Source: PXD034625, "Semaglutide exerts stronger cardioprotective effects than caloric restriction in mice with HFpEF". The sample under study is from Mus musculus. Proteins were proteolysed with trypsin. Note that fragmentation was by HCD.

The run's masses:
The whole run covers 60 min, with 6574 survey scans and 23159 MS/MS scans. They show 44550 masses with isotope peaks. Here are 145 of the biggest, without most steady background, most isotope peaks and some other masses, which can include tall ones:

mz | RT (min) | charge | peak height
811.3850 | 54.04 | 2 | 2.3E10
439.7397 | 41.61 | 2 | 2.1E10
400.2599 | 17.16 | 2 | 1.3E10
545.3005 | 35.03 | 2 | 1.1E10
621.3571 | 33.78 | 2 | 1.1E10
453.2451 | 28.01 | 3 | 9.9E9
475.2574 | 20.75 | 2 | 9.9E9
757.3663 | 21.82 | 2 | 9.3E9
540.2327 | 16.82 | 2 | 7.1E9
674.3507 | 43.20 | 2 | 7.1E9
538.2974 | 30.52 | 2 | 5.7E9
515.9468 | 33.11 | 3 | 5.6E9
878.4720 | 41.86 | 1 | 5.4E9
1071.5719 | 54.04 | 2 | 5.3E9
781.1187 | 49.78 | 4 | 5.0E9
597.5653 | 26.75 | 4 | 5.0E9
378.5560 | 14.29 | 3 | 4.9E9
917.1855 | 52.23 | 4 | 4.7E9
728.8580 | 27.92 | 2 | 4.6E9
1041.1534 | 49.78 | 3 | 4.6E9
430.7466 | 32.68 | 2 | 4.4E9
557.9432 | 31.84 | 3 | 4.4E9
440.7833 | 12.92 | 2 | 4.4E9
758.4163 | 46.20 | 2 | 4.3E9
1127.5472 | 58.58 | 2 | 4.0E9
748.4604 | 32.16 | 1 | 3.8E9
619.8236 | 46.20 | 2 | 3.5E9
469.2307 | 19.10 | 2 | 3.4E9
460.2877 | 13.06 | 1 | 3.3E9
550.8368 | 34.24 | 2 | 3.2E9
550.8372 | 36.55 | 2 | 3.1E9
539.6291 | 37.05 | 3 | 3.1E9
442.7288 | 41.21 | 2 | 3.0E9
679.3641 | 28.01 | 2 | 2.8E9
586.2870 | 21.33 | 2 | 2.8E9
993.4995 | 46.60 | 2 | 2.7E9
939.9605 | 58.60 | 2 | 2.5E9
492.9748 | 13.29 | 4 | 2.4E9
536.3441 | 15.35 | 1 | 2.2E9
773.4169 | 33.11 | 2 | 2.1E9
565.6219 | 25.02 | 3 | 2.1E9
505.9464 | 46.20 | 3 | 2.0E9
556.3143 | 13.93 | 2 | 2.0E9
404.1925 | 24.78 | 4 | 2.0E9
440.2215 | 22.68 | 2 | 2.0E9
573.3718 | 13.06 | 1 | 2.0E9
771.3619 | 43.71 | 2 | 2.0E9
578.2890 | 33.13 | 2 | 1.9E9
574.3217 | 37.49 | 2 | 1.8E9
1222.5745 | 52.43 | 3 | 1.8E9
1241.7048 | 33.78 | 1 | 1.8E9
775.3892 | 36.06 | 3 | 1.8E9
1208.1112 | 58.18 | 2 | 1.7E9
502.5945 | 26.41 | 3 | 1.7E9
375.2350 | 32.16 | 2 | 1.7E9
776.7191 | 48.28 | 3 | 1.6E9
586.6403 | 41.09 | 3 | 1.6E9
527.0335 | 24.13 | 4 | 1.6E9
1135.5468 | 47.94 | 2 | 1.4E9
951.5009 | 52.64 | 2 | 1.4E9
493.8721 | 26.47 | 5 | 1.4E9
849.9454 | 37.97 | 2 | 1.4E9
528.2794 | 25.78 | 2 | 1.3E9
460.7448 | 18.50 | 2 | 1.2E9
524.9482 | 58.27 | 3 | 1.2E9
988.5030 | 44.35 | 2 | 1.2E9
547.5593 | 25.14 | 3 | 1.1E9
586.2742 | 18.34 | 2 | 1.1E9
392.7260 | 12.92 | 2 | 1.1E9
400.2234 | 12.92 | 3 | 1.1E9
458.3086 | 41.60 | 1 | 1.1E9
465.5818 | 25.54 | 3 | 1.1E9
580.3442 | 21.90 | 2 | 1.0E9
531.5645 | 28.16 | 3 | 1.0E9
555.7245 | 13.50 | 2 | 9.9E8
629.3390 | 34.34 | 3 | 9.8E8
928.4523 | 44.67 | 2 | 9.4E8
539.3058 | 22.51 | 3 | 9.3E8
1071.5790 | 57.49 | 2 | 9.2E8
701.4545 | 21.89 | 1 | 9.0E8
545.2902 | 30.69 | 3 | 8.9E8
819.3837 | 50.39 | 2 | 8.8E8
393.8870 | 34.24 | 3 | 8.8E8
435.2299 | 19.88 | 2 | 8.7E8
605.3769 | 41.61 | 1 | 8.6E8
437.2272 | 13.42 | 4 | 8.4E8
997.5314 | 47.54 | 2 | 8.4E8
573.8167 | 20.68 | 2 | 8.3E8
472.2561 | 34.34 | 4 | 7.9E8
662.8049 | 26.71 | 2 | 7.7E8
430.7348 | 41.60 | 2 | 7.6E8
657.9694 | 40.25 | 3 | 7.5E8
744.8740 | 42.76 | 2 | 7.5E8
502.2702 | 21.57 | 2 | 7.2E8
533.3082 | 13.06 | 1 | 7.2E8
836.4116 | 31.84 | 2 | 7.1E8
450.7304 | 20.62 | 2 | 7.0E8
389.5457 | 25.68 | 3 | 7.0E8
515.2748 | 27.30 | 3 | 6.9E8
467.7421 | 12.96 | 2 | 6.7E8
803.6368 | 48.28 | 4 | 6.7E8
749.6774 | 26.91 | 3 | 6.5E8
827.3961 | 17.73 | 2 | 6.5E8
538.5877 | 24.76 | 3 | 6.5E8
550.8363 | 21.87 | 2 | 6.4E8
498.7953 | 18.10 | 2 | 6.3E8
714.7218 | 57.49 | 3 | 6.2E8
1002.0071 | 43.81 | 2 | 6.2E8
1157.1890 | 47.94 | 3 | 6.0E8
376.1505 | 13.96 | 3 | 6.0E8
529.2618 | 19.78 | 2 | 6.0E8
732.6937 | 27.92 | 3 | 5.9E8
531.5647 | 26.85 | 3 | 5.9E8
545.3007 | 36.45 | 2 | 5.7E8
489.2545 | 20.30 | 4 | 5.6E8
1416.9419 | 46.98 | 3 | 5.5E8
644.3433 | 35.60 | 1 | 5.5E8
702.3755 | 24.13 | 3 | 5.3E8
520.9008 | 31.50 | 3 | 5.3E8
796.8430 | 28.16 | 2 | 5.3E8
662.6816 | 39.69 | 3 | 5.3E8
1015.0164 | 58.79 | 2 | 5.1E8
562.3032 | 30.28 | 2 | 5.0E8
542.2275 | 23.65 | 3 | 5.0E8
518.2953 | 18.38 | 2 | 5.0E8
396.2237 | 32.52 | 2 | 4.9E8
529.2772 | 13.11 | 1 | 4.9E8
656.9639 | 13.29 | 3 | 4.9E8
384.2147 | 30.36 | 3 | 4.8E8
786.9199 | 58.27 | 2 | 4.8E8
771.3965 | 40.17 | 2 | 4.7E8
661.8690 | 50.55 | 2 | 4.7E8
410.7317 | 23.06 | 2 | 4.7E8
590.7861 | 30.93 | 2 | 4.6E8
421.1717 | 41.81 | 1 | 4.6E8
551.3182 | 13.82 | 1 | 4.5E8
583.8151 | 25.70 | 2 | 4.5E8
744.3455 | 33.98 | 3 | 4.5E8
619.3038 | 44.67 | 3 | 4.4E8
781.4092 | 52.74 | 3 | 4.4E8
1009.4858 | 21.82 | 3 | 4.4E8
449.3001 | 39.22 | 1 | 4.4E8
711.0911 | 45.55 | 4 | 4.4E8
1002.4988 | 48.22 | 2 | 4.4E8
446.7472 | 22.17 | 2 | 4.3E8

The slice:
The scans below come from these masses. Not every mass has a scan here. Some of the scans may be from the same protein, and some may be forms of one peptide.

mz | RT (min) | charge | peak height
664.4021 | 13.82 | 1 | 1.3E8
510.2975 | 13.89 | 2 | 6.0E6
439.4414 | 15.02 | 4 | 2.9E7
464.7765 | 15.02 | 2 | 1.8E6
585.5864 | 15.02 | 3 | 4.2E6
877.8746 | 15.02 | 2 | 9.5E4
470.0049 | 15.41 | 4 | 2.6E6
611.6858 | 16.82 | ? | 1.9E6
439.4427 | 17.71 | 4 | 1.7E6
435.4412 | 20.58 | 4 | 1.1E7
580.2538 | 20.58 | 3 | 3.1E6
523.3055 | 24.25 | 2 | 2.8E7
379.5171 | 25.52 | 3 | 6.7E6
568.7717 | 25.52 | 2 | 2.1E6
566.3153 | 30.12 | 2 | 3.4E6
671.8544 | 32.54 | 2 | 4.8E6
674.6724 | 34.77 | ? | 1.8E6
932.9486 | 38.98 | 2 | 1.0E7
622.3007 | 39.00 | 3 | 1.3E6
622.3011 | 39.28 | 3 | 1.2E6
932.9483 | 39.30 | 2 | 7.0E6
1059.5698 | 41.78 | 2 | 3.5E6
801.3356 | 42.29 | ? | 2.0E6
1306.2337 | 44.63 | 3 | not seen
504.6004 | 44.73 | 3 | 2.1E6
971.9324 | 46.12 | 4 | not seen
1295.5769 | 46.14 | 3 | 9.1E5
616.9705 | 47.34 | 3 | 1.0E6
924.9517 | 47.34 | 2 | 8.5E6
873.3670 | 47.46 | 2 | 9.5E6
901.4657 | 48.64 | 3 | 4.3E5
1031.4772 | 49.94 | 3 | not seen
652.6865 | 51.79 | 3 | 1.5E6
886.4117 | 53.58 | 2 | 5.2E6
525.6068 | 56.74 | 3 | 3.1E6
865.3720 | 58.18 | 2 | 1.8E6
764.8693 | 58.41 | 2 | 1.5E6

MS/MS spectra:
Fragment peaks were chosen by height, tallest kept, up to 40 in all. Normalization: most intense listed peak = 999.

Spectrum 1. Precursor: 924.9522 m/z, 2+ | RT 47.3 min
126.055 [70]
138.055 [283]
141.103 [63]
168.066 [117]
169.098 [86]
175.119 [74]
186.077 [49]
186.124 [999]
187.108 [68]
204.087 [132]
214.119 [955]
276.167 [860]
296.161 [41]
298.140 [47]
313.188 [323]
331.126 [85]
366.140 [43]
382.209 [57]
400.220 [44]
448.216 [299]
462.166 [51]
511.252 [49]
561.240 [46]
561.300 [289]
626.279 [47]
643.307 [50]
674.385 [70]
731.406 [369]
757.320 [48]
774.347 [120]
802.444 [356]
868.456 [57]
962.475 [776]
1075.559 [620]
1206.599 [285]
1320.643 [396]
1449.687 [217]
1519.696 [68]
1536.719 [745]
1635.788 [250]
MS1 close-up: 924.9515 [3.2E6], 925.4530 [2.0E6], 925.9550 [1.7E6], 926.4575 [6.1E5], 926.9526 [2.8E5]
Fragment assignments:
175.119,y1
276.167,y2
448.216,y4
561.300,y5
674.385,y6
731.406,y7
802.444,y8
962.475,y9
1075.559,y10
1206.599,y11
1320.643,y12
1449.687,y13
1536.719,y14
1635.788,y15
214.119,b2
313.188,b3
400.220,b4
643.307,b6
774.347,b7
1519.696,y14-NH3
296.161,b3-NH3
382.209,b4-H2O
511.252,b5-H2O
626.279,b6-NH3
757.320,b7-NH3
186.124,a2
169.098,internal VS-H2O
187.108,internal VS
331.126,internal SEN
462.166,internal SENM
Match: NVVSENMLC[Carbamidomethyl]AGIIGDTR, probability 0.99
Source protein: Vitamin K-dependent protein C (Proc, P33587)

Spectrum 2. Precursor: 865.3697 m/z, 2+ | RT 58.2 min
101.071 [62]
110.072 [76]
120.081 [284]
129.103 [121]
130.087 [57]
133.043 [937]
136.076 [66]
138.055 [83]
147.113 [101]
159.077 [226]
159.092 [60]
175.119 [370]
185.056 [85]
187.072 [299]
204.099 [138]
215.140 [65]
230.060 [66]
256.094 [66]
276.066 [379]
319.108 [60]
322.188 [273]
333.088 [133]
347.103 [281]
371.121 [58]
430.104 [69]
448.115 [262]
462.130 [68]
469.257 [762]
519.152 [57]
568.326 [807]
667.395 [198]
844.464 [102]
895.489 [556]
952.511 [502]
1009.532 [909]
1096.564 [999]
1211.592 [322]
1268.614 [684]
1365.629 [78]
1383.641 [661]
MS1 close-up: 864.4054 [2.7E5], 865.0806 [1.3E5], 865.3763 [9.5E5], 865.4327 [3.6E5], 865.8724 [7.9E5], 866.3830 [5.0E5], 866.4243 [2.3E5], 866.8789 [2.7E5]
Fragment assignments:
175.119,y1
322.188,y2
469.257,y3
568.326,y4
667.395,y5
895.489,y7
952.511,y8
1009.532,y9
1096.564,y10
1211.592,y11
1268.614,y12
1383.641,y13
187.072,b2
347.103,b3
462.130,b4
519.152,b5
1365.629,y13-H2O
159.077,a2
319.108,a3
276.066,internal C[Carbamidomethyl]D
333.088,internal C[Carbamidomethyl]DG
448.115,internal C[Carbamidomethyl]DGD
120.081,imm(F)
133.043,imm(C(cam))
Match: DAC[Carbamidomethyl]DGDSGGPMVVFFR, probability 0.99
Source protein: Vitamin K-dependent protein C (Proc, P33587)

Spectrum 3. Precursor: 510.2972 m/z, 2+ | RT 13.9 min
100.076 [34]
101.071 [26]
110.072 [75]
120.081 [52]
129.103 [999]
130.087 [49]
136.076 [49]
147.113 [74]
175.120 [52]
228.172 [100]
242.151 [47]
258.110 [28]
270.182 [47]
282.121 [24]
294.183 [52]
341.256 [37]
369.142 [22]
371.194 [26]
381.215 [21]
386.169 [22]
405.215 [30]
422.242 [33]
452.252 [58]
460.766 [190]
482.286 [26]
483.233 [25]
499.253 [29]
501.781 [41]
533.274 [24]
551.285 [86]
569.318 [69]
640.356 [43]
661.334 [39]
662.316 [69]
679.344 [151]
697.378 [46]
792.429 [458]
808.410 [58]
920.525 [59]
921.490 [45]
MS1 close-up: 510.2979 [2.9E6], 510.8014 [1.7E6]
Fragment assignments:
147.113,y1
294.183,y2
422.242,y3
551.285,y4
679.344,y5
792.429,y6
920.525,y7
460.766,y7++
228.172,b2
341.256,b3
129.103,y1-H2O
130.087,y1-NH3
405.215,y3-NH3
533.274,y4-H2O
661.334,y5-H2O
662.316,y5-NH3
452.252,y7-NH3++
242.151,internal IQ
258.110,internal QE
371.194,internal IQE
386.169,internal QEQ
499.253,internal IQEQ
101.071,imm(Q)
120.081,imm(F)
Match: VKIQEQFK, probability 0.99
Source protein: Beta-2-glycoprotein 1 (Apoh, Q01339)

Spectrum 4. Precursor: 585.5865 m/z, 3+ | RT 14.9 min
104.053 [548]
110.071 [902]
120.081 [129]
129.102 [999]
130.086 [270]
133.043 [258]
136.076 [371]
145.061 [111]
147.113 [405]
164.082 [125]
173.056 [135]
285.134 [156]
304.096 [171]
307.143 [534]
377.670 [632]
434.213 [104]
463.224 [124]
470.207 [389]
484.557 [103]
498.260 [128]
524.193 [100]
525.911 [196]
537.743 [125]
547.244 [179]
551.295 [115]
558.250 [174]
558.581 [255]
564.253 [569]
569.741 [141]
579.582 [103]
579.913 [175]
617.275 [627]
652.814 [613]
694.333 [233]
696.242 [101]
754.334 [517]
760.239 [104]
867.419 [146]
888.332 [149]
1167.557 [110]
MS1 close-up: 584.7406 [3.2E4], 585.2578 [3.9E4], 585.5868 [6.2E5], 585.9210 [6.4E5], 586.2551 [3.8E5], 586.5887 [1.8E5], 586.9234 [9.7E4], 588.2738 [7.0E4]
Fragment assignments:
147.113,y1
307.143,y2
470.207,y3
617.275,y4
754.334,y5
377.670,y5++
867.419,y6
434.213,y6++
498.260,y7++
1167.557,y9
652.814,y10++
484.557,y11+++
547.244,y13+++
173.056,b2
304.096,b3
760.239,b7
888.332,b8
569.741,b10++
129.102,y1-H2O
130.086,y1-NH3
524.193,b5-CH4SO
696.242,b7-CH4SO
145.061,a2
564.253,precursor-CH4SO+++
579.582,precursor-H2O+++
579.913,precursor-NH3+++
285.134,internal HF
104.053,imm(M)
110.071,imm(H)
120.081,imm(F)
133.043,imm(C(cam))
136.076,imm(Y)
Match: N[Deamidated]GMM[Oxidation]HGDKIHFYC[Carbamidomethyl]K, probability 0.90; else N[Deamidated]GM[Oxidation]MHGDKIHFYC[Carbamidomethyl]K, probability 0.10
Source protein: Beta-2-glycoprotein 1 (Apoh, Q01339)

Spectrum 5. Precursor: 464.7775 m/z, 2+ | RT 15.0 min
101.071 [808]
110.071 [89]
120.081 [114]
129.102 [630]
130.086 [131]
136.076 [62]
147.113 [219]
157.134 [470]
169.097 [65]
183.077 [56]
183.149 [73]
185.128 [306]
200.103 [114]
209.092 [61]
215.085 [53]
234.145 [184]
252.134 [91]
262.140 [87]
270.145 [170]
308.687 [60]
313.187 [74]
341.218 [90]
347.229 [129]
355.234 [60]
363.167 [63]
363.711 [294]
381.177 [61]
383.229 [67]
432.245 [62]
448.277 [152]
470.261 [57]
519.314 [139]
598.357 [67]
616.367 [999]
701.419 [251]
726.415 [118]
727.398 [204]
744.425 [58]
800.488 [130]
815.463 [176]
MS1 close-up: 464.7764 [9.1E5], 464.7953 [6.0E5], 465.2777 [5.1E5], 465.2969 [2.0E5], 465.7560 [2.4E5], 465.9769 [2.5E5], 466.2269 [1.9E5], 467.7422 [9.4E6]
Fragment assignments:
147.113,y1
234.145,y2
347.229,y3
448.277,y4
519.314,y5
616.367,y6
308.687,y6++
744.425,y7
815.463,y8
185.128,b2
313.187,b3
129.102,y1-H2O
130.086,y1-NH3
598.357,y6-H2O
726.415,y7-H2O
727.398,y7-NH3
363.711,y7-H2O++
157.134,a2
169.097,internal PA
200.103,internal AQ
252.134,internal PAT-H2O
270.145,internal PAT
383.229,internal PATL
470.261,internal PATLS
101.071,imm(Q)
Match: LAQPATLSK, probability 0.99
Source protein: Vitamin K-dependent protein C (Proc, P33587)

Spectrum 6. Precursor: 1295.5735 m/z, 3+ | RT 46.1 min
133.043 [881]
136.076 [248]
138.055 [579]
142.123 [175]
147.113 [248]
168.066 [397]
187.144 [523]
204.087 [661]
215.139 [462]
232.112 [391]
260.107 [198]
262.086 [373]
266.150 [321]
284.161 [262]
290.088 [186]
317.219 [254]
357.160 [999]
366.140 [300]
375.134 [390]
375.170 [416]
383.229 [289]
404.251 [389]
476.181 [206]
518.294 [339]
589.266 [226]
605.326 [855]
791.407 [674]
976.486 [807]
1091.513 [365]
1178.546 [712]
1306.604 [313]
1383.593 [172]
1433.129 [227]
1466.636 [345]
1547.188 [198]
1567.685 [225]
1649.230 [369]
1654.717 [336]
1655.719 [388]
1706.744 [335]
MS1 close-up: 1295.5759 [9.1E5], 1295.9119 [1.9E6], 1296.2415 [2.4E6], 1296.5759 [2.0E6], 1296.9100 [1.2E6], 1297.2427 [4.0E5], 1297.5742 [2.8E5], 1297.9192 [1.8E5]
Fragment assignments:
147.113,y1
317.219,y3
404.251,y4
518.294,y5
605.326,y6
791.407,y7
976.486,y9
1091.513,y10
1178.546,y11
1466.636,y13
1567.685,y14
1654.717,y15
215.139,b2
375.170,b3
589.266,b5
1306.604,b12
357.160,b3-H2O
187.144,a2
232.112,internal C[Carbamidomethyl]V-CO
260.107,internal C[Carbamidomethyl]V
262.086,internal TC[Carbamidomethyl]
375.134,internal C[Carbamidomethyl]VD
476.181,internal TC[Carbamidomethyl]VD
133.043,imm(C(cam))
136.076,imm(Y)
1655.719,y15 13C
Match: ITC[Carbamidomethyl]VDGFEVVEGHVSSTSYYSTC[Carbamidomethyl]QSDGQWSNSGLK, probability 0.90
Source protein: Complement C1s-1 subcomponent (C1s2, Q8CFG8) (or a close relative)

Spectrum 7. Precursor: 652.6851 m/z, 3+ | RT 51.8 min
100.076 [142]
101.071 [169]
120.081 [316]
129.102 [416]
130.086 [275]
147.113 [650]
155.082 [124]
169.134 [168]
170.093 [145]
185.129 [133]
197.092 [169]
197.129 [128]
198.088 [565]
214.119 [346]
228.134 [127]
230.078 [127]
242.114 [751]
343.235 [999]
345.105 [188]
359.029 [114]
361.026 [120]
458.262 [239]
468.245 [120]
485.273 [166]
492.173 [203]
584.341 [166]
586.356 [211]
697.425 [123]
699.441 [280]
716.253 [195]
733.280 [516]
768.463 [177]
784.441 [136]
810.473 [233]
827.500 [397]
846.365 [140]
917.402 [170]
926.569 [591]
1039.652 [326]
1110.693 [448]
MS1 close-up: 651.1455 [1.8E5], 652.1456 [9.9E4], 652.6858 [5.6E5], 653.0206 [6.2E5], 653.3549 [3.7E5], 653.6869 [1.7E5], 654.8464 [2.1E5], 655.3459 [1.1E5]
Fragment assignments:
147.113,y1
343.235,y3
458.262,y4
586.356,y5
699.441,y6
827.500,y7
926.569,y8
1039.652,y9
1110.693,y10
784.441,y14++
242.114,b2
733.280,b6
846.365,b7
917.402,b8
129.102,y1-H2O
130.086,y1-NH3
810.473,y7-NH3
716.253,b6-NH3
100.076,a1
214.119,a2
169.134,internal PV-CO
185.129,internal IA
197.129,internal PV
228.134,internal VQ
230.078,internal DN
345.105,internal DND
485.273,internal QLKD
492.173,internal FDND
101.071,imm(Q)
120.081,imm(F)
Match: [Delta:H(2)C(2)]-TNFDNDIALVQLKDPVK, probability 0.85
Source protein: Complement C1s-1 subcomponent (C1s2, Q8CFG8) (or a close relative)

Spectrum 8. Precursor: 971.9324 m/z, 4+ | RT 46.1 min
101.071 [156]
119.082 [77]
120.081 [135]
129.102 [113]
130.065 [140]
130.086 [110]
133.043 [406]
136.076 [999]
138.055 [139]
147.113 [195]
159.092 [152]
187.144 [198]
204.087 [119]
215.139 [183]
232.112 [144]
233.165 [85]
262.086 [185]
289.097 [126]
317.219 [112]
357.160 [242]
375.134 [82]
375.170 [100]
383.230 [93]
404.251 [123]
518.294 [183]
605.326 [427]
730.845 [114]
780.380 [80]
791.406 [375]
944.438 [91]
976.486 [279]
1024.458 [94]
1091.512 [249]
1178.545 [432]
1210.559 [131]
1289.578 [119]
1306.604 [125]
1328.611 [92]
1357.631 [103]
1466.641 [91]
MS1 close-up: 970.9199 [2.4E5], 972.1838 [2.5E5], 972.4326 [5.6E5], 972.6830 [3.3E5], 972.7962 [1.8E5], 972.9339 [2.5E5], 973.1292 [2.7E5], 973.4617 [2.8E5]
Same neutral mass as scan 6, in a different charge state and at about the same time. Shared peaks include scan 6's y4, y5, y6, y7, y9, y10, y11 and y13.
Fragment assignments:
147.113,y1
317.219,y3
404.251,y4
518.294,y5
605.326,y6
791.406,y7
976.486,y9
1091.512,y10
1178.545,y11
1466.641,y13
215.139,b2
375.170,b3
1306.604,b12
129.102,y1-H2O
130.086,y1-NH3
1289.578,y12-NH3
357.160,b3-H2O
187.144,a2
262.086,internal TC[Carbamidomethyl]
289.097,internal C[Carbamidomethyl]Q
375.134,internal C[Carbamidomethyl]VD
101.071,imm(Q)
120.081,imm(F)
133.043,imm(C(cam))
136.076,imm(Y)
159.092,imm(W)
Match: ITC[Carbamidomethyl]VDGFEVVEGHVSSTSYYSTC[Carbamidomethyl]QSDGQWSNSGLK, probability 0.90
Source protein: Complement C1s-1 subcomponent (C1s2, Q8CFG8) (or a close relative)

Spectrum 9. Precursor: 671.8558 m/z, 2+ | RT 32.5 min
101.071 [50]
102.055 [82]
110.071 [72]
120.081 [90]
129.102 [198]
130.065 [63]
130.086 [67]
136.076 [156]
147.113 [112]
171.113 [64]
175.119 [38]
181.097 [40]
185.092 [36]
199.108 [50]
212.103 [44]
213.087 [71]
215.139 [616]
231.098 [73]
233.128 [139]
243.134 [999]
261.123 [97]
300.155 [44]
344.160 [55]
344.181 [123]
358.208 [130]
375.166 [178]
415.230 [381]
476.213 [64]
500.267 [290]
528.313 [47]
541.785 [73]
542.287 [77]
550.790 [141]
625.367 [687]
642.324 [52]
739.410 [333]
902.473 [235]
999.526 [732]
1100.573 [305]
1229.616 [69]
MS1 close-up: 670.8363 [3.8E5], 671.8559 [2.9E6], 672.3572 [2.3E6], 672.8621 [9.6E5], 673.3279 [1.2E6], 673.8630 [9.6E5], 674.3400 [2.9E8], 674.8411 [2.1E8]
Fragment assignments:
147.113,y1
358.208,y3
415.230,y4
528.313,y5
625.367,y6
739.410,y7
902.473,y8
999.526,y9
500.267,y9++
1100.573,y10
550.790,y10++
1229.616,y11
243.134,b2
344.181,b3
129.102,y1-H2O
130.086,y1-NH3
541.785,y10-H2O++
215.139,a2
171.113,internal LG
181.097,internal TP-H2O
199.108,internal TP
212.103,internal NP
213.087,internal ET-H2O
231.098,internal ET
233.128,internal PY-CO
261.123,internal PY
375.166,internal PYN
476.213,internal TPYN
642.324,internal PYNPLG
102.055,imm(E)
136.076,imm(Y)
542.287,y10-H2O++ 13C
Match: IETPYNPLGPNK, probability 0.99
Source protein: 4632419I22Rik protein (Brip1os, Q6NXM5)

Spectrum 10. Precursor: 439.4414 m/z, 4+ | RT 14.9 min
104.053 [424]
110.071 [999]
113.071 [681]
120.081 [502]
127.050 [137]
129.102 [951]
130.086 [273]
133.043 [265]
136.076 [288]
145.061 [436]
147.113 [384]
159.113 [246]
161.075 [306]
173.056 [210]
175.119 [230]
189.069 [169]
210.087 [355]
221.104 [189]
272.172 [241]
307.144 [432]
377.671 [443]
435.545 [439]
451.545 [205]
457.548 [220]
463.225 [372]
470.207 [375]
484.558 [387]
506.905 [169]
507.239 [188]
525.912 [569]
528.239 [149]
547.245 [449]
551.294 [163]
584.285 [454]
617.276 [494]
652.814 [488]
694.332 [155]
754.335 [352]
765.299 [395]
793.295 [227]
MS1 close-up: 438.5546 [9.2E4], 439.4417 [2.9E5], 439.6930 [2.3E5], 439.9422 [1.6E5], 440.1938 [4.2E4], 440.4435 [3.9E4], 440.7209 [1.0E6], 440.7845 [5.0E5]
The same neutral mass as scan 4, in a different charge state and at about the same time. Shared peaks include scan 4's y2, y3, y4, y5, y5++, y10++, y11+++ and y13+++.
Fragment assignments:
147.113,y1
307.144,y2
470.207,y3
617.276,y4
754.335,y5
377.671,y5++
584.285,y9++
652.814,y10++
435.545,y10+++
484.558,y11+++
528.239,y12+++
547.245,y13+++
173.056,b2
129.102,y1-H2O
130.086,y1-NH3
145.061,a2
161.075,internal GM-CO
189.069,internal GM
104.053,imm(M)
110.071,imm(H)
120.081,imm(F)
133.043,imm(C(cam))
136.076,imm(Y)
Match: N[Deamidated]GMM[Oxidation]HGDKIHFYC[Carbamidomethyl]K, probability 0.90
Source protein: Beta-2-glycoprotein 1 (Apoh, Q01339)

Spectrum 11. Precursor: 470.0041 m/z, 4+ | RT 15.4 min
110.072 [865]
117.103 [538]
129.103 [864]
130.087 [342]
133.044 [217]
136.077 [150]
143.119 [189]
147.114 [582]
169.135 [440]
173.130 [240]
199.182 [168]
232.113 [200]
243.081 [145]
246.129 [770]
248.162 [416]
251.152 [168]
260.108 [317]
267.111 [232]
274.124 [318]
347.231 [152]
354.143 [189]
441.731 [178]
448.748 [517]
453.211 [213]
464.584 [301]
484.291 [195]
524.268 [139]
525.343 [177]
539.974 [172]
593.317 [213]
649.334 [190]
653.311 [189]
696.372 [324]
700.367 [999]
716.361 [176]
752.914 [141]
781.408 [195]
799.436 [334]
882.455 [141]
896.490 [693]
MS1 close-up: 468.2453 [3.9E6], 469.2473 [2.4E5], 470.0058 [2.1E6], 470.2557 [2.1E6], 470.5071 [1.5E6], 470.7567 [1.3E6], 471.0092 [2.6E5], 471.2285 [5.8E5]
Fragment assignments:
147.114,y1
248.162,y2
347.231,y3
484.291,y4
700.367,y6
799.436,y7
896.490,y8
448.748,y8++
696.372,y12++
464.584,y12+++
752.914,y13++
539.974,y14+++
593.317,y15+++
260.108,b2
129.103,y1-H2O
130.087,y1-NH3
232.113,a2
246.129,internal C[Carbamidomethyl]L-CO
251.152,internal LH
267.111,internal HE
274.124,internal C[Carbamidomethyl]L
354.143,internal SEH
453.211,internal VSEH
524.268,internal C[Carbamidomethyl]LLH
649.334,internal PVSEHV
110.072,imm(H)
133.044,imm(C(cam))
Match: VC[Carbamidomethyl]LLHEKTPVSEHVTK, probability 0.99
Source protein: Albumin (Alb, P07724)

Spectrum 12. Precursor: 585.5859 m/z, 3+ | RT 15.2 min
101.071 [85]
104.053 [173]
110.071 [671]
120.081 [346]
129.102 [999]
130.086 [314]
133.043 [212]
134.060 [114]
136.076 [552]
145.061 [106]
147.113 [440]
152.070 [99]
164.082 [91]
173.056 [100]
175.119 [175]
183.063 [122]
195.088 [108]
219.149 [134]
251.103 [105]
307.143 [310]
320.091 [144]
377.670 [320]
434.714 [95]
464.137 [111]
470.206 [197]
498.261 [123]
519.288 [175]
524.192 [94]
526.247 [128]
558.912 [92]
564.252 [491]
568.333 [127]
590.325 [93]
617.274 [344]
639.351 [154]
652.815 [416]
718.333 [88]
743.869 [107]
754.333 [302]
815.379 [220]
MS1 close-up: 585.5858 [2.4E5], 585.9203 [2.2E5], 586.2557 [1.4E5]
Same neutral mass as scan 10, in a different charge state and at about the same time. A modification may sit on another residue here, which would move the fragments between the two sites. The peaks in common include that scan's b2, y1, y2, y3, y4, y5, y5++ and y10++.
Fragment assignments:
147.113,y1
307.143,y2
470.206,y3
617.274,y4
754.333,y5
377.670,y5++
498.261,y7++
652.815,y10++
718.333,y11++
173.056,b2
320.091,b3
129.102,y1-H2O
130.086,y1-NH3
524.192,b5-CH4SO
145.061,a2
564.252,precursor-CH4SO+++
195.088,internal HG
104.053,imm(M)
110.071,imm(H)
120.081,imm(F)
133.043,imm(C(cam))
136.076,imm(Y)
Match: N[Deamidated]GM[Oxidation]MHGDKIHFYC[Carbamidomethyl]K, probability 0.95
Source protein: Beta-2-glycoprotein 1 (Apoh, Q01339)

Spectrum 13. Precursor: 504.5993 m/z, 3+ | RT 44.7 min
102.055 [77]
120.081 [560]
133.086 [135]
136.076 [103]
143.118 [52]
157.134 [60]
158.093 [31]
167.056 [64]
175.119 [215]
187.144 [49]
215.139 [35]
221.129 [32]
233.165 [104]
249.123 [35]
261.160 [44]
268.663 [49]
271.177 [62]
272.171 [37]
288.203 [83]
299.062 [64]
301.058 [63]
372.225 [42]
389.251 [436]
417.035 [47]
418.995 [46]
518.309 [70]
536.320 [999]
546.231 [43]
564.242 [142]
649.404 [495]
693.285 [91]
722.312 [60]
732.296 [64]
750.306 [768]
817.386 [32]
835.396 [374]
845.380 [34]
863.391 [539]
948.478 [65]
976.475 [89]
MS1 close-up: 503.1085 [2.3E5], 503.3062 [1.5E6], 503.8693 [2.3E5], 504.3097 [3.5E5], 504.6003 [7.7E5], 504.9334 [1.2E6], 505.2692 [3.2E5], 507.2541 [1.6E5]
Fragment assignments:
175.119,y1
288.203,y2
389.251,y3
536.320,y4
268.663,y4++
649.404,y5
564.242,b4
693.285,b5
750.306,b6
863.391,b7
976.475,b8
158.093,y1-NH3
271.177,y2-NH3
372.225,y3-NH3
518.309,y4-H2O
546.231,b4-H2O
732.296,b6-H2O
845.380,b7-H2O
102.055,a1
722.312,a6
835.396,a7
948.478,a8
187.144,internal TI-CO
215.139,internal TI
221.129,internal FT-CO
233.165,internal LF-CO
249.123,internal FT
261.160,internal LF
120.081,imm(F)
136.076,imm(Y)
Match: ERYDEGLLFTIR, probability 0.99
Source protein: 4632419I22Rik protein (Brip1os, Q6NXM5)

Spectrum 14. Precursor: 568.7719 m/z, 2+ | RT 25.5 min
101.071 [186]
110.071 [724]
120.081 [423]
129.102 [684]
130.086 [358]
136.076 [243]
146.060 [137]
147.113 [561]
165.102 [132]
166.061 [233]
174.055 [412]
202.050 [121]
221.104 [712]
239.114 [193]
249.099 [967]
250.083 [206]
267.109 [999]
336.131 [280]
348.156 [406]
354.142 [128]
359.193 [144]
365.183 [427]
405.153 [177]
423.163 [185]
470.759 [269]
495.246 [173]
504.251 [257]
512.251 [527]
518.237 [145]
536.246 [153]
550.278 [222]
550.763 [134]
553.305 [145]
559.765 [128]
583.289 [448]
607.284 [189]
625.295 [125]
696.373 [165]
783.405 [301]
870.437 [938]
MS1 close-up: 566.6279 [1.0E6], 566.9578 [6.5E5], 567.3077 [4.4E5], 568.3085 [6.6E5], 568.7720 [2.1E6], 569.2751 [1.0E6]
Fragment assignments:
147.113,y1
365.183,y2
512.251,y3
583.289,y4
696.373,y5
783.405,y6
870.437,y7
504.251,y8++
267.109,b2
354.142,b3
625.295,b6
129.102,y1-H2O
130.086,y1-NH3
348.156,y2-NH3
495.246,y8-H2O++
249.099,b2-H2O
336.131,b3-H2O
423.163,b4-H2O
536.246,b5-H2O
607.284,b6-H2O
239.114,a2
559.765,precursor-H2O++
359.193,internal SSLA
110.071,imm(H)
120.081,imm(F)
Match: EHSSLAFW[Dioxidation]K, probability 0.90
Source protein: Beta-2-glycoprotein 1 (Apoh, Q01339)

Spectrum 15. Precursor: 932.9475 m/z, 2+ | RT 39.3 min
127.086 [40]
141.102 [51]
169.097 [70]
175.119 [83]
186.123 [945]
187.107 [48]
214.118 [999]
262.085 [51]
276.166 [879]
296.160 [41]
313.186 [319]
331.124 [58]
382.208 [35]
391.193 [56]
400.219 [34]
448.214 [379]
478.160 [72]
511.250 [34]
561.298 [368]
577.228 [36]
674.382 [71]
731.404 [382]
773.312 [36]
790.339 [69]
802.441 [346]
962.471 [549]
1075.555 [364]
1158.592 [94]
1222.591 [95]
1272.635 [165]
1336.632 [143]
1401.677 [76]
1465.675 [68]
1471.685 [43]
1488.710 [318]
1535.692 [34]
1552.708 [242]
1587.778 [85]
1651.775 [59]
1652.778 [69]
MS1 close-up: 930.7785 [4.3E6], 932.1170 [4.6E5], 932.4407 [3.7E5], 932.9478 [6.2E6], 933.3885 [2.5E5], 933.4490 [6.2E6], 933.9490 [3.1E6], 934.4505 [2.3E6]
Against scan 1, this peptide measures about 15.99 Da heavier. Shared peaks include that scan's y2, y4, y5, y6, y7, y8, y9 and y10. Shifted by that mass: scan 1's b7 to 790.339, y11 to 1222.591, y12 to 1336.632, y13 to 1465.675, y14 to 1552.708.
Fragment assignments:
175.119,y1
276.166,y2
391.193,y3
448.214,y4
561.298,y5
674.382,y6
731.404,y7
802.441,y8
962.471,y9
1075.555,y10
1222.591,y11
1336.632,y12
1465.675,y13
1552.708,y14
1651.775,y15
214.118,b2
313.186,b3
400.219,b4
790.339,b7
1158.592,y11-CH4SO
1272.635,y12-CH4SO
1401.677,y13-CH4SO
1488.710,y14-CH4SO
1535.692,y14-NH3
1587.778,y15-CH4SO
296.160,b3-NH3
382.208,b4-H2O
511.250,b5-H2O
773.312,b7-NH3
186.123,a2
169.097,internal VS-H2O
187.107,internal VS
262.085,internal NM[Oxidation]
331.124,internal SEN
478.160,internal SENM[Oxidation]
1652.778,y15 13C
Match: NVVSENM[Oxidation]LC[Carbamidomethyl]AGIIGDTR, probability 0.99
Source protein: Vitamin K-dependent protein C (Proc, P33587)

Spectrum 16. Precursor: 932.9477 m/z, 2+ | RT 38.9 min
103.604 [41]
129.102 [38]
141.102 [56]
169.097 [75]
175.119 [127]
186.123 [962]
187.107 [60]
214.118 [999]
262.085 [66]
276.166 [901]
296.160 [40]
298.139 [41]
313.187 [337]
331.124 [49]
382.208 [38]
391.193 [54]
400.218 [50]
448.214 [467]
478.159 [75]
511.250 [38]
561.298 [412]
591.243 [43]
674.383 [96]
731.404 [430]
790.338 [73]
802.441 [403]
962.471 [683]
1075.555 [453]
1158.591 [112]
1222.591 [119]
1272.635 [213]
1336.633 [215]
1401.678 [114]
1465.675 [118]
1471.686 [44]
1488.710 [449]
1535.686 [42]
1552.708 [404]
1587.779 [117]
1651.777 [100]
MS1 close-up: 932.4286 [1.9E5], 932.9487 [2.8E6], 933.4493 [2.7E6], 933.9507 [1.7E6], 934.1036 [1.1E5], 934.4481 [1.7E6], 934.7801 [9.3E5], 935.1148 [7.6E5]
Same precursor as scan 15 and at about the same time. Recurring here: that scan's y8, y9, y10, y11, y12, y13, y14 and y15.
Fragment assignments:
175.119,y1
276.166,y2
391.193,y3
448.214,y4
561.298,y5
674.383,y6
731.404,y7
802.441,y8
962.471,y9
1075.555,y10
1222.591,y11
1336.633,y12
1465.675,y13
1552.708,y14
1651.777,y15
214.118,b2
313.187,b3
400.218,b4
790.338,b7
1158.591,y11-CH4SO
1272.635,y12-CH4SO
1401.678,y13-CH4SO
1488.710,y14-CH4SO
1535.686,y14-NH3
1587.779,y15-CH4SO
296.160,b3-NH3
382.208,b4-H2O
511.250,b5-H2O
186.123,a2
169.097,internal VS-H2O
187.107,internal VS
262.085,internal NM[Oxidation]
331.124,internal SEN
478.159,internal SENM[Oxidation]
Match: NVVSENM[Oxidation]LC[Carbamidomethyl]AGIIGDTR, probability 0.99
Source protein: Vitamin K-dependent protein C (Proc, P33587)

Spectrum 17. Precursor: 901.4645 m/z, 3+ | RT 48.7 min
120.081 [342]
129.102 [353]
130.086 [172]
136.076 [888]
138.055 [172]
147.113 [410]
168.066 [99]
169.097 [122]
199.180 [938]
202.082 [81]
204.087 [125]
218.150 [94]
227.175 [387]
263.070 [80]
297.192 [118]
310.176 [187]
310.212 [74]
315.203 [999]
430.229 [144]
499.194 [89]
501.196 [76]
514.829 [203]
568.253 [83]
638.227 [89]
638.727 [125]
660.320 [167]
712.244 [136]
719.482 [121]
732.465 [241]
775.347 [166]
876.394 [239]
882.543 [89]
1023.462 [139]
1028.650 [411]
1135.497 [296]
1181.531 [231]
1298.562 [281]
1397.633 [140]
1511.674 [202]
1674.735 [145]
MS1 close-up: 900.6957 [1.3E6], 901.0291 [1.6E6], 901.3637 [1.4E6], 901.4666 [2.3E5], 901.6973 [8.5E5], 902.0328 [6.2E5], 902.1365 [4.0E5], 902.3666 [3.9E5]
Fragment assignments:
147.113,y1
310.176,y2
732.465,y6
1028.650,y9
514.829,y9++
1135.497,b10
568.253,b10++
1298.562,b11
1397.633,b12
1511.674,b13
1674.735,b14
129.102,y1-H2O
130.086,y1-NH3
169.097,internal PA
199.180,internal LL-CO
227.175,internal LL
297.192,internal PAK
310.212,internal PVL
120.081,imm(F)
136.076,imm(Y)
Match: C[Pyro-carbamidomethyl]PFPPRPENGYVNYPAKPVLLYK, probability 0.35
Source protein: Beta-2-glycoprotein 1 (Apoh, Q01339), if the peptide is right

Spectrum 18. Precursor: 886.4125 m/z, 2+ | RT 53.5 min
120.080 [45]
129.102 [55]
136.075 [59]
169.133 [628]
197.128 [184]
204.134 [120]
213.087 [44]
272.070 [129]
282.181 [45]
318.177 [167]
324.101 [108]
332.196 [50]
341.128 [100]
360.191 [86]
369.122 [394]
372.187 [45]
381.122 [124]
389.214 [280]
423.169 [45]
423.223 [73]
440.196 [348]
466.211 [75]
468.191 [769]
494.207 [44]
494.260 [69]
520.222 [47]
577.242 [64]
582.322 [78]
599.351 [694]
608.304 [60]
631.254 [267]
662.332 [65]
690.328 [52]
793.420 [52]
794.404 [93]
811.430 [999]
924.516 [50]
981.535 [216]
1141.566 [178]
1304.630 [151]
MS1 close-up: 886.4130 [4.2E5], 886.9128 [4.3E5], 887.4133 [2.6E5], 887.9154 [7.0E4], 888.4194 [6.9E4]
Fragment assignments:
204.134,y2
318.177,y3
389.214,y4
599.351,y6
811.430,y8
924.516,y9
981.535,y10
1141.566,y11
1304.630,y12
272.070,b2
369.122,b3
468.191,b4
631.254,b5
129.102,y1-H2O
372.187,y4-NH3
582.322,y6-NH3
793.420,y8-H2O
794.404,y8-NH3
341.128,a3
440.196,a4
169.133,internal PV-CO
197.128,internal PV
213.087,internal PD
282.181,internal PIA
324.101,internal YC[Carbamidomethyl]
360.191,internal PVY
381.122,internal YC[Carbamidomethyl]G
423.169,internal VYC[Carbamidomethyl]
423.223,internal IPDP
494.207,internal YC[Carbamidomethyl]GI
494.260,internal PDPIA
520.222,internal PVYC[Carbamidomethyl]
577.242,internal PVYC[Carbamidomethyl]G
608.304,internal PDPIAN
690.328,internal PVYC[Carbamidomethyl]GI
136.075,imm(Y)
Match: C[Carbamidomethyl]Q[Ammonia-loss]PVYC[Carbamidomethyl]GIPDPIANGK, probability 0.75
Source protein: Complement C1s-1 subcomponent (C1s2, Q8CFG8) (or a close relative), if the peptide is right

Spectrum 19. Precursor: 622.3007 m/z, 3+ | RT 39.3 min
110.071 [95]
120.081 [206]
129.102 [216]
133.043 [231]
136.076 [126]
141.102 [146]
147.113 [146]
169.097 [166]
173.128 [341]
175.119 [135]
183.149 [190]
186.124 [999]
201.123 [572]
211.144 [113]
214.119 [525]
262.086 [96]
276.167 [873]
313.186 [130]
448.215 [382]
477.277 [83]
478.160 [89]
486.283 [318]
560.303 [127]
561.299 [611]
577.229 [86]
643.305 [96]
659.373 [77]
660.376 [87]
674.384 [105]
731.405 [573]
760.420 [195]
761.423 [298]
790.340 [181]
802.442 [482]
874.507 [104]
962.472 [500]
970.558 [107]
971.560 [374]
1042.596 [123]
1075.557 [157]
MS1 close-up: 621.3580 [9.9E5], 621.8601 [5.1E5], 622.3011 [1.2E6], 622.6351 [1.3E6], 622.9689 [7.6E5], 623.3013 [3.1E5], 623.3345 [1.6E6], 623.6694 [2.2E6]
Same neutral mass as scan 15, at another charge and at about the same time. The peaks in common include scan 15's y2, y4, y5, y6, y7, y8, y9 and y10.
Fragment assignments:
175.119,y1
276.167,y2
448.215,y4
561.299,y5
674.384,y6
731.405,y7
802.442,y8
962.472,y9
1075.557,y10
214.119,b2
313.186,b3
643.305,b6
790.340,b7
186.124,a2
262.086,internal NM[Oxidation]
478.160,internal SENM[Oxidation]
133.043,imm(C(cam))
Match: NVVSENM[Oxidation]LC[Carbamidomethyl]AGIIGDTR, probability 0.99
Source protein: Vitamin K-dependent protein C (Proc, P33587)
Another precursor seems to contribute: SLAPLTVGVQEK [z=2] - y1 147.113, b2 201.123, y5 560.303, y6 659.373, y7 760.420, y9 970.558

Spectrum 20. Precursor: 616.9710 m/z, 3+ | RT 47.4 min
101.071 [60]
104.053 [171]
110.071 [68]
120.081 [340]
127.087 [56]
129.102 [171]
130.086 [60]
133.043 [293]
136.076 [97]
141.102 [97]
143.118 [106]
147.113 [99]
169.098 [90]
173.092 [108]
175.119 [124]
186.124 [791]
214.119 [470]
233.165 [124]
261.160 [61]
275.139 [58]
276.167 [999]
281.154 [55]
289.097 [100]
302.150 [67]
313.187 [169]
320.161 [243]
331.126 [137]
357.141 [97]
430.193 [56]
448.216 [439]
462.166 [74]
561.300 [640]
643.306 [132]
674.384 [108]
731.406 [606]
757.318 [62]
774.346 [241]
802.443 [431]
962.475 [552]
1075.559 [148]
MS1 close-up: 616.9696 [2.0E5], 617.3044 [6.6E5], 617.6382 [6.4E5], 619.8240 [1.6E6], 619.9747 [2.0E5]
The same neutral mass as scan 1, at another charge and at about the same time. Shared peaks include that scan's y2, y4, y5, y6, y7, y8, y9 and y10.
Fragment assignments:
175.119,y1
276.167,y2
448.216,y4
561.300,y5
281.154,y5++
674.384,y6
731.406,y7
802.443,y8
962.475,y9
1075.559,y10
214.119,b2
313.187,b3
643.306,b6
774.346,b7
757.318,b7-NH3
186.124,a2
289.097,internal C[Carbamidomethyl]AG
331.126,internal SEN
430.193,internal VSEN
462.166,internal SENM
104.053,imm(M)
133.043,imm(C(cam))
Match: NVVSENMLC[Carbamidomethyl]AGIIGDTR, probability 0.99
Source protein: Vitamin K-dependent protein C (Proc, P33587)

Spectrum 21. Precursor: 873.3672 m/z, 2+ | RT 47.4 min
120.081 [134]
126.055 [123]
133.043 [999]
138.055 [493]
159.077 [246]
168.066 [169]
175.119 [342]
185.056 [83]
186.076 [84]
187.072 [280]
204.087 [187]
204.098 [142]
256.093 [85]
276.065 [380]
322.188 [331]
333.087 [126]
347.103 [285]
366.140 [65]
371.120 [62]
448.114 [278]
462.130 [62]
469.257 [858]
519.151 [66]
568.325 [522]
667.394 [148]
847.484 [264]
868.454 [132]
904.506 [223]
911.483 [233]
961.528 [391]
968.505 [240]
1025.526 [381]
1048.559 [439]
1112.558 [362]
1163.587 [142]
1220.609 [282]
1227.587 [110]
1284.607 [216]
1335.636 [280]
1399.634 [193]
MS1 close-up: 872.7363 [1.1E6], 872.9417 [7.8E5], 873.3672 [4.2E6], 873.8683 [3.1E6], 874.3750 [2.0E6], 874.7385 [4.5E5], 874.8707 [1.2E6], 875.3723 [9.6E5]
Compared with scan 2, the neutral mass is about 16.00 Da heavier. The peaks in common include that scan's b3, b4, b5, y1, y2, y3, y4 and y5. Shifted by that mass: that scan's y7 to 911.483, y8 to 968.505, y9 to 1025.526, y10 to 1112.558, y11 to 1227.587.
Fragment assignments:
175.119,y1
322.188,y2
469.257,y3
568.325,y4
667.394,y5
911.483,y7
968.505,y8
1025.526,y9
1112.558,y10
1227.587,y11
1284.607,y12
1399.634,y13
187.072,b2
347.103,b3
462.130,b4
519.151,b5
847.484,y7-CH4SO
904.506,y8-CH4SO
961.528,y9-CH4SO
1048.559,y10-CH4SO
1163.587,y11-CH4SO
1220.609,y12-CH4SO
1335.636,y13-CH4SO
159.077,a2
276.065,internal C[Carbamidomethyl]D
333.087,internal C[Carbamidomethyl]DG
448.114,internal C[Carbamidomethyl]DGD
120.081,imm(F)
133.043,imm(C(cam))
Match: DAC[Carbamidomethyl]DGDSGGPM[Oxidation]VVFFR, probability 0.99
Source protein: Vitamin K-dependent protein C (Proc, P33587)

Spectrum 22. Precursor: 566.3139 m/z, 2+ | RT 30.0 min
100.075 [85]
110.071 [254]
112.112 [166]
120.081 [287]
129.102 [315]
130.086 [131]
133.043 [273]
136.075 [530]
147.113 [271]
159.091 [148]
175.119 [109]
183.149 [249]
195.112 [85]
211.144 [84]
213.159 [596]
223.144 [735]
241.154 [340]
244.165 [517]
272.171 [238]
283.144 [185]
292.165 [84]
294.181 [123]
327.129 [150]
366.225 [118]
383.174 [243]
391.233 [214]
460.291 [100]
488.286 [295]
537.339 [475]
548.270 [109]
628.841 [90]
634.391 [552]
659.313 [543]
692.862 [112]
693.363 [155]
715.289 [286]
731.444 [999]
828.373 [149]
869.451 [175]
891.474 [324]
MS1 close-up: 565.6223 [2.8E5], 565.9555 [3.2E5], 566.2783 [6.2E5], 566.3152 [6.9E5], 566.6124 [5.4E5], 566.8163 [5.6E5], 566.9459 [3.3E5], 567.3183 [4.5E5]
Fragment assignments:
147.113,y1
244.165,y2
537.339,y5
634.391,y6
731.444,y7
366.225,y7++
891.474,y8
241.154,b2
129.102,y1-H2O
130.086,y1-NH3
223.144,b2-H2O
383.174,b3-H2O
112.112,a1
213.159,a2
195.112,internal PP
292.165,internal PPP
294.181,internal PPV
391.233,internal PPPV
488.286,internal PPPPV
133.043,imm(C(cam))
Match: [Delta:H(2)C(2)]-ITC[Carbamidomethyl]PPPPVPK, probability 0.85
Source protein: Beta-2-glycoprotein 1 (Apoh, Q01339)

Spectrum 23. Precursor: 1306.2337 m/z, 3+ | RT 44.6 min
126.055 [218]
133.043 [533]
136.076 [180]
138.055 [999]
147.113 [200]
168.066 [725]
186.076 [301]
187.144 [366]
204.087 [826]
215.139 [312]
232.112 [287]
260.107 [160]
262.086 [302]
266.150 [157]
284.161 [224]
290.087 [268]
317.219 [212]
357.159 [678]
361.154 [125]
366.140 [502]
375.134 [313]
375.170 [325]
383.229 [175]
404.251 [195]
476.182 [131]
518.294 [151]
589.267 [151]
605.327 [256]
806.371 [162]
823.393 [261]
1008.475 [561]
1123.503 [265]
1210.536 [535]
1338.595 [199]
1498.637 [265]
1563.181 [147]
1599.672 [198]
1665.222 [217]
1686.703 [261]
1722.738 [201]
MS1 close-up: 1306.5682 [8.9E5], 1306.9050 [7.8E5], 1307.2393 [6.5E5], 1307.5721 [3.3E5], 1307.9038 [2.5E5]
Fragment assignments:
147.113,y1
317.219,y3
404.251,y4
518.294,y5
605.327,y6
823.393,y7
1008.475,y9
1123.503,y10
1210.536,y11
1338.595,y12
1498.637,y13
1599.672,y14
1686.703,y15
215.139,b2
375.170,b3
589.267,b5
806.371,y7-NH3
357.159,b3-H2O
187.144,a2
232.112,internal C[Carbamidomethyl]V-CO
260.107,internal C[Carbamidomethyl]V
262.086,internal TC[Carbamidomethyl]
361.154,internal TC[Carbamidomethyl]V
375.134,internal C[Carbamidomethyl]VD
476.182,internal TC[Carbamidomethyl]VD
133.043,imm(C(cam))
136.076,imm(Y)
Match: ITC[Carbamidomethyl]VDGFEVVEGHVSSTSYYSTC[Carbamidomethyl]QSDGQW[Dioxidation]SNSGLK, probability 0.40
Source protein: Complement C1s-1 subcomponent (C1s2, Q8CFG8) (or a close relative), if the peptide is right

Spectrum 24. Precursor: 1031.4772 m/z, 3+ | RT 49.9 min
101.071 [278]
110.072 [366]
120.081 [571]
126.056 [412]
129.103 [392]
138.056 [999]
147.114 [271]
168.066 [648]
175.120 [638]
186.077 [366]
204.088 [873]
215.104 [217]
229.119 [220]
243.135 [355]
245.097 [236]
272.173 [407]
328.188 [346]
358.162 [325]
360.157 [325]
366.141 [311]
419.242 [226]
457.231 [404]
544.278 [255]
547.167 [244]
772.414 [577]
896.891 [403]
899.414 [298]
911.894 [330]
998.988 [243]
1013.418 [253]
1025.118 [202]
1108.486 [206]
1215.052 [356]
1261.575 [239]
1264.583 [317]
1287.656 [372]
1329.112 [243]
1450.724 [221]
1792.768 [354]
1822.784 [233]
Fragment assignments: none made
Match: no confident match

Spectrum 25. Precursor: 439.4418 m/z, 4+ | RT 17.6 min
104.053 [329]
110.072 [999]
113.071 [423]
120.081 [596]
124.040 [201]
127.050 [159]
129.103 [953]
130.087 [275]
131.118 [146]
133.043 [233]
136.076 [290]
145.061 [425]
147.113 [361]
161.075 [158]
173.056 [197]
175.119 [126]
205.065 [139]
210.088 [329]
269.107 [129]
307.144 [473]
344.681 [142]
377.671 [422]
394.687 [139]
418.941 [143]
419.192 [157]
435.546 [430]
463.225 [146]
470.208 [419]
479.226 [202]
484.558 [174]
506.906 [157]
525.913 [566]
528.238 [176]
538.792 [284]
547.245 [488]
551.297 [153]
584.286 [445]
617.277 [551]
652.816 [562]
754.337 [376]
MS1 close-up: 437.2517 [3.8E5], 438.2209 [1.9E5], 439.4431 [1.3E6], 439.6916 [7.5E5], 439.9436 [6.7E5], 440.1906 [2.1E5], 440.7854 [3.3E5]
Same neutral mass as scan 4, at another charge, but 3 min later. The peaks in common include that scan's y2, y3, y4, y5, y5++, y10++, y11+++ and y13+++.
Fragment assignments:
147.113,y1
307.144,y2
470.208,y3
617.277,y4
754.337,y5
377.671,y5++
584.286,y9++
652.816,y10++
435.546,y10+++
484.558,y11+++
528.238,y12+++
547.245,y13+++
173.056,b2
129.103,y1-H2O
130.087,y1-NH3
145.061,a2
104.053,imm(M)
110.072,imm(H)
120.081,imm(F)
133.043,imm(C(cam))
136.076,imm(Y)
Match: N[Deamidated]GMM[Oxidation]HGDKIHFYC[Carbamidomethyl]K, probability 0.50; else N[Deamidated]GM[Oxidation]MHGDKIHFYC[Carbamidomethyl]K, probability 0.45
Source protein: Beta-2-glycoprotein 1 (Apoh, Q01339)

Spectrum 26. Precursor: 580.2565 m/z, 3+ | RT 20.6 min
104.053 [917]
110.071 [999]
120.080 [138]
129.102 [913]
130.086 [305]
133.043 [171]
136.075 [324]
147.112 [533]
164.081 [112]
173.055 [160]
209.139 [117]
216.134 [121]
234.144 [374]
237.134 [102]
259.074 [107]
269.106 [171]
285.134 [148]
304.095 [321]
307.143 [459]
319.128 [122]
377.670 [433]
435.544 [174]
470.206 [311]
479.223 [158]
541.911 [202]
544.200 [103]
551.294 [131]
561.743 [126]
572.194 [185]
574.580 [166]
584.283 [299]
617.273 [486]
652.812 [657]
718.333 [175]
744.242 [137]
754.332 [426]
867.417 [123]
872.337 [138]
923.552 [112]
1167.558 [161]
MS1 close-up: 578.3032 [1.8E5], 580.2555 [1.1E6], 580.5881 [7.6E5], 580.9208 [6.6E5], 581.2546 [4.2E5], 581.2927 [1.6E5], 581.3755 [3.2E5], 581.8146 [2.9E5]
Compared with scan 12, this peptide measures about 15.99 Da lighter. The peaks in common include scan 12's y1, y2, y3, y4, y5, y5++, y10++ and y11++. Shifted by that mass: that scan's b3 to 304.095.
Fragment assignments:
147.112,y1
307.143,y2
470.206,y3
617.273,y4
754.332,y5
377.670,y5++
867.417,y6
1167.558,y9
584.283,y9++
652.812,y10++
718.333,y11++
479.223,y11+++
541.911,y13+++
173.055,b2
304.095,b3
572.194,b5
744.242,b7
872.337,b8
561.743,b10++
129.102,y1-H2O
130.086,y1-NH3
544.200,a5
574.580,precursor-NH3+++
269.106,internal MH
285.134,internal HF
104.053,imm(M)
110.071,imm(H)
120.080,imm(F)
133.043,imm(C(cam))
136.075,imm(Y)
Match: N[Deamidated]GMMHGDKIHFYC[Carbamidomethyl]K, probability 0.98
Source protein: Beta-2-glycoprotein 1 (Apoh, Q01339)

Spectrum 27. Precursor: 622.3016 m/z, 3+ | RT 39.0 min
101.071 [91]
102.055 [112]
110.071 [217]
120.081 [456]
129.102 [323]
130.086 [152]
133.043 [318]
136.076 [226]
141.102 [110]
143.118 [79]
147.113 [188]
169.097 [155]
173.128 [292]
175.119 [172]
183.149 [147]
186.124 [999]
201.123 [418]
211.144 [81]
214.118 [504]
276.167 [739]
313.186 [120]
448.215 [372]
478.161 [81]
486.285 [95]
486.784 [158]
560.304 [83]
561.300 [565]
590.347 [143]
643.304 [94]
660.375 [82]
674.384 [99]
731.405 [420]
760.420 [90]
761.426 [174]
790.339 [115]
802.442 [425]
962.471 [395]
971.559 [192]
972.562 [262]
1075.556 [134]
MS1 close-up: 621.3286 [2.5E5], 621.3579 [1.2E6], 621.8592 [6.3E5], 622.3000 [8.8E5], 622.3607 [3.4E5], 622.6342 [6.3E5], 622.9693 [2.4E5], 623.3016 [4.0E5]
Same neutral mass as scan 16, in a different charge state and at about the same time. Shared peaks include scan 16's y2, y4, y5, y6, y7, y8, y9 and y10.
Fragment assignments:
175.119,y1
276.167,y2
448.215,y4
561.300,y5
674.384,y6
731.405,y7
802.442,y8
962.471,y9
1075.556,y10
214.118,b2
313.186,b3
643.304,b6
790.339,b7
186.124,a2
478.161,internal SENM[Oxidation]
102.055,imm(E)
133.043,imm(C(cam))
Match: NVVSENM[Oxidation]LC[Carbamidomethyl]AGIIGDTR, probability 0.99
Source protein: Vitamin K-dependent protein C (Proc, P33587)

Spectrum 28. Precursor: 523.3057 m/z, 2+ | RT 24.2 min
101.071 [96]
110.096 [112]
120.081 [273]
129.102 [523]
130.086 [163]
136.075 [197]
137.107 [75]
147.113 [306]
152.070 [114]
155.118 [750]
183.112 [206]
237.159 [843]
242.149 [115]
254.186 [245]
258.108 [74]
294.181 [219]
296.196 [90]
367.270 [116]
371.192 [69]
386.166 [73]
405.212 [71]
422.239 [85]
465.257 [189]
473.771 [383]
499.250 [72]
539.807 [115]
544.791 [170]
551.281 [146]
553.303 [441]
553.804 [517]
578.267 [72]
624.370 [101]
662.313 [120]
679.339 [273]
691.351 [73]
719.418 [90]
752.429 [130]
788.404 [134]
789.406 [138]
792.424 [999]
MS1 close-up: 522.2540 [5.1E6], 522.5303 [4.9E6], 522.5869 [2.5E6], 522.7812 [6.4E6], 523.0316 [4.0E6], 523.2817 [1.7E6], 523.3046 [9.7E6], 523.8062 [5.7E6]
Against scan 3, this peptide measures about 26.02 Da heavier. Shared peaks include scan 3's y1, y2, y3, y4, y5 and y6. Shifted by that mass: that scan's b2 to 254.186, b3 to 367.270.
Fragment assignments:
147.113,y1
294.181,y2
422.239,y3
551.281,y4
679.339,y5
792.424,y6
254.186,b2
367.270,b3
624.370,b5
752.429,b6
129.102,y1-H2O
130.086,y1-NH3
405.212,y3-NH3
662.313,y5-NH3
237.159,b2-NH3
242.149,internal IQ
258.108,internal QE
371.192,internal IQE
386.166,internal QEQ
499.250,internal IQEQ
101.071,imm(Q)
120.081,imm(F)
Match: [Delta:H(2)C(2)]-VKIQEQFK, probability 0.85
Source protein: Beta-2-glycoprotein 1 (Apoh, Q01339)

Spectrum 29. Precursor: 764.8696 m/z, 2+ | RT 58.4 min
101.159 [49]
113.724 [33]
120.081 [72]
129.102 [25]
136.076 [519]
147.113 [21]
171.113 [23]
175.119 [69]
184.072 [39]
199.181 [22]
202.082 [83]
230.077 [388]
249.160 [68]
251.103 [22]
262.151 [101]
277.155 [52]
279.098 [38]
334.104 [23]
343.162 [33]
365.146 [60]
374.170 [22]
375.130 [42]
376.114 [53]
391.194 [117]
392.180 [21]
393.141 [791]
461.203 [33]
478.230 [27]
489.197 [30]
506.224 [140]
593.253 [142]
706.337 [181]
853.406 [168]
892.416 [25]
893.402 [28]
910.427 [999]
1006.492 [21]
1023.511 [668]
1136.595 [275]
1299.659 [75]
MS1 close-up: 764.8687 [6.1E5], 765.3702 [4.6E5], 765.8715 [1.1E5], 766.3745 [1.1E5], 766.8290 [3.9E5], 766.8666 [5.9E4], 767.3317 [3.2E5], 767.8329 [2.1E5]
Fragment assignments:
175.119,y1
262.151,y2
391.194,y3
593.253,y5
706.337,y6
853.406,y7
910.427,y8
1136.595,y10
1299.659,y11
230.077,b2
393.141,b3
506.224,b4
1023.511,b9
374.170,y3-NH3
892.416,y8-H2O
893.402,y8-NH3
375.130,b3-H2O
376.114,b3-NH3
489.197,b4-NH3
1006.492,b9-NH3
202.082,a2
365.146,a3
478.230,a4
171.113,internal LG
249.160,internal YL-CO
251.103,internal DY-CO
277.155,internal YL
279.098,internal DY
392.180,internal DYL
120.081,imm(F)
136.076,imm(Y)
Match: NDYLLGFLSDESR, probability 0.99
Source protein: Secreted phosphoprotein 24 (Spp2, Q8K1I3)

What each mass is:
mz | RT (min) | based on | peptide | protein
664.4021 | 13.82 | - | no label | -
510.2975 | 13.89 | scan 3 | VKIQEQFK | Apoh
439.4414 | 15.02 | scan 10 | N[Deamidated]GMM[Oxidation]HGDKIHFYC[Carbamidomethyl]K | Apoh
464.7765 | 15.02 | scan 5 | LAQPATLSK | Proc
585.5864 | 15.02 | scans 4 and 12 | N[Deamidated]GM[Oxidation]MHGDKIHFYC[Carbamidomethyl]K | Apoh
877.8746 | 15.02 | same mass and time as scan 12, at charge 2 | N[Deamidated]GM[Oxidation]MHGDKIHFYC[Carbamidomethyl]K | Apoh
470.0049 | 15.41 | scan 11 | VC[Carbamidomethyl]LLHEKTPVSEHVTK | Alb
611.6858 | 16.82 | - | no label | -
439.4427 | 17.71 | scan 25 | N[Deamidated]GMM[Oxidation]HGDKIHFYC[Carbamidomethyl]K (site uncertain) | Apoh
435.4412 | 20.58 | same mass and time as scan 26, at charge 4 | N[Deamidated]GMMHGDKIHFYC[Carbamidomethyl]K | Apoh
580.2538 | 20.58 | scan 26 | N[Deamidated]GMMHGDKIHFYC[Carbamidomethyl]K | Apoh
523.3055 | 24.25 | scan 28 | [Delta:H(2)C(2)]-VKIQEQFK | Apoh
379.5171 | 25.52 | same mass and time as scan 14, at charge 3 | EHSSLAFW[Dioxidation]K | Apoh
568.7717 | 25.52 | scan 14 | EHSSLAFW[Dioxidation]K | Apoh
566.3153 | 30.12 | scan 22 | [Delta:H(2)C(2)]-ITC[Carbamidomethyl]PPPPVPK | Apoh
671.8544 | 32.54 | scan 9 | IETPYNPLGPNK | Brip1os
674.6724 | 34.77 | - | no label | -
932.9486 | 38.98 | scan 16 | NVVSENM[Oxidation]LC[Carbamidomethyl]AGIIGDTR | Proc
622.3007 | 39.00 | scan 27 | NVVSENM[Oxidation]LC[Carbamidomethyl]AGIIGDTR | Proc
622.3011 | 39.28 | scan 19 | NVVSENM[Oxidation]LC[Carbamidomethyl]AGIIGDTR | Proc
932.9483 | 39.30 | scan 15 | NVVSENM[Oxidation]LC[Carbamidomethyl]AGIIGDTR | Proc
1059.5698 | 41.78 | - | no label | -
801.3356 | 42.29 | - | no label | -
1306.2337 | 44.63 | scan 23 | ITC[Carbamidomethyl]VDGFEVVEGHVSSTSYYSTC[Carbamidomethyl]QSDGQW[Dioxidation]SNSGLK (only a guess) | C1s2 (or a close relative), if the peptide is right
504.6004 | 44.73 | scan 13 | ERYDEGLLFTIR | Brip1os
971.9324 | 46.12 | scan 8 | ITC[Carbamidomethyl]VDGFEVVEGHVSSTSYYSTC[Carbamidomethyl]QSDGQWSNSGLK | C1s2 (or a close relative)
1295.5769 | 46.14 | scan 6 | ITC[Carbamidomethyl]VDGFEVVEGHVSSTSYYSTC[Carbamidomethyl]QSDGQWSNSGLK | C1s2 (or a close relative)
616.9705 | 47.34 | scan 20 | NVVSENMLC[Carbamidomethyl]AGIIGDTR | Proc
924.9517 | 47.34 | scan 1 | NVVSENMLC[Carbamidomethyl]AGIIGDTR | Proc
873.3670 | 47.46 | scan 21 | DAC[Carbamidomethyl]DGDSGGPM[Oxidation]VVFFR | Proc
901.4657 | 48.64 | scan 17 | C[Pyro-carbamidomethyl]PFPPRPENGYVNYPAKPVLLYK (only a guess) | Apoh, if the peptide is right
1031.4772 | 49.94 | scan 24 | no label | -
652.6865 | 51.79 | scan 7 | [Delta:H(2)C(2)]-TNFDNDIALVQLKDPVK | C1s2 (or a close relative)
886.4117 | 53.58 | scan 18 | C[Carbamidomethyl]Q[Ammonia-loss]PVYC[Carbamidomethyl]GIPDPIANGK (uncertain) | C1s2 (or a close relative), if the peptide is right
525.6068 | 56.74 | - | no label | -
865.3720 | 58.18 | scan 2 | DAC[Carbamidomethyl]DGDSGGPMVVFFR | Proc
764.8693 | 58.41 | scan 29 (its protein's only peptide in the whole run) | NDYLLGFLSDESR | Spp2 (rests on one peptide)

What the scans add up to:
- Scans 1, 2, 5, 15, 16, 19, 20, 21 and 27: 3 peptides of Vitamin K-dependent protein C (Proc, P33587). These scans cover residues 305-313 and 378-410 of its 460 residues.
- Scans 3, 4, 10, 12, 14, 22, 25, 26 and 28: 4 peptides of Beta-2-glycoprotein 1 (Apoh, Q01339). These scans cover residues 140-149, 280-301 and 328-336 of its 345 residues. Scan 17 may belong here too.
- Scans 6, 7 and 8: 2 peptides of Complement C1s-1 subcomponent (C1s2, Q8CFG8). These scans cover residues 319-353 and 524-540 of its 688 residues. Each could also come from a close relative. Scans 18 and 23 may belong here too.
- Scans 9 and 13: 2 peptides of 4632419I22Rik protein (Brip1os, Q6NXM5). These scans cover residues 216-227 and 230-241 of its 282 residues.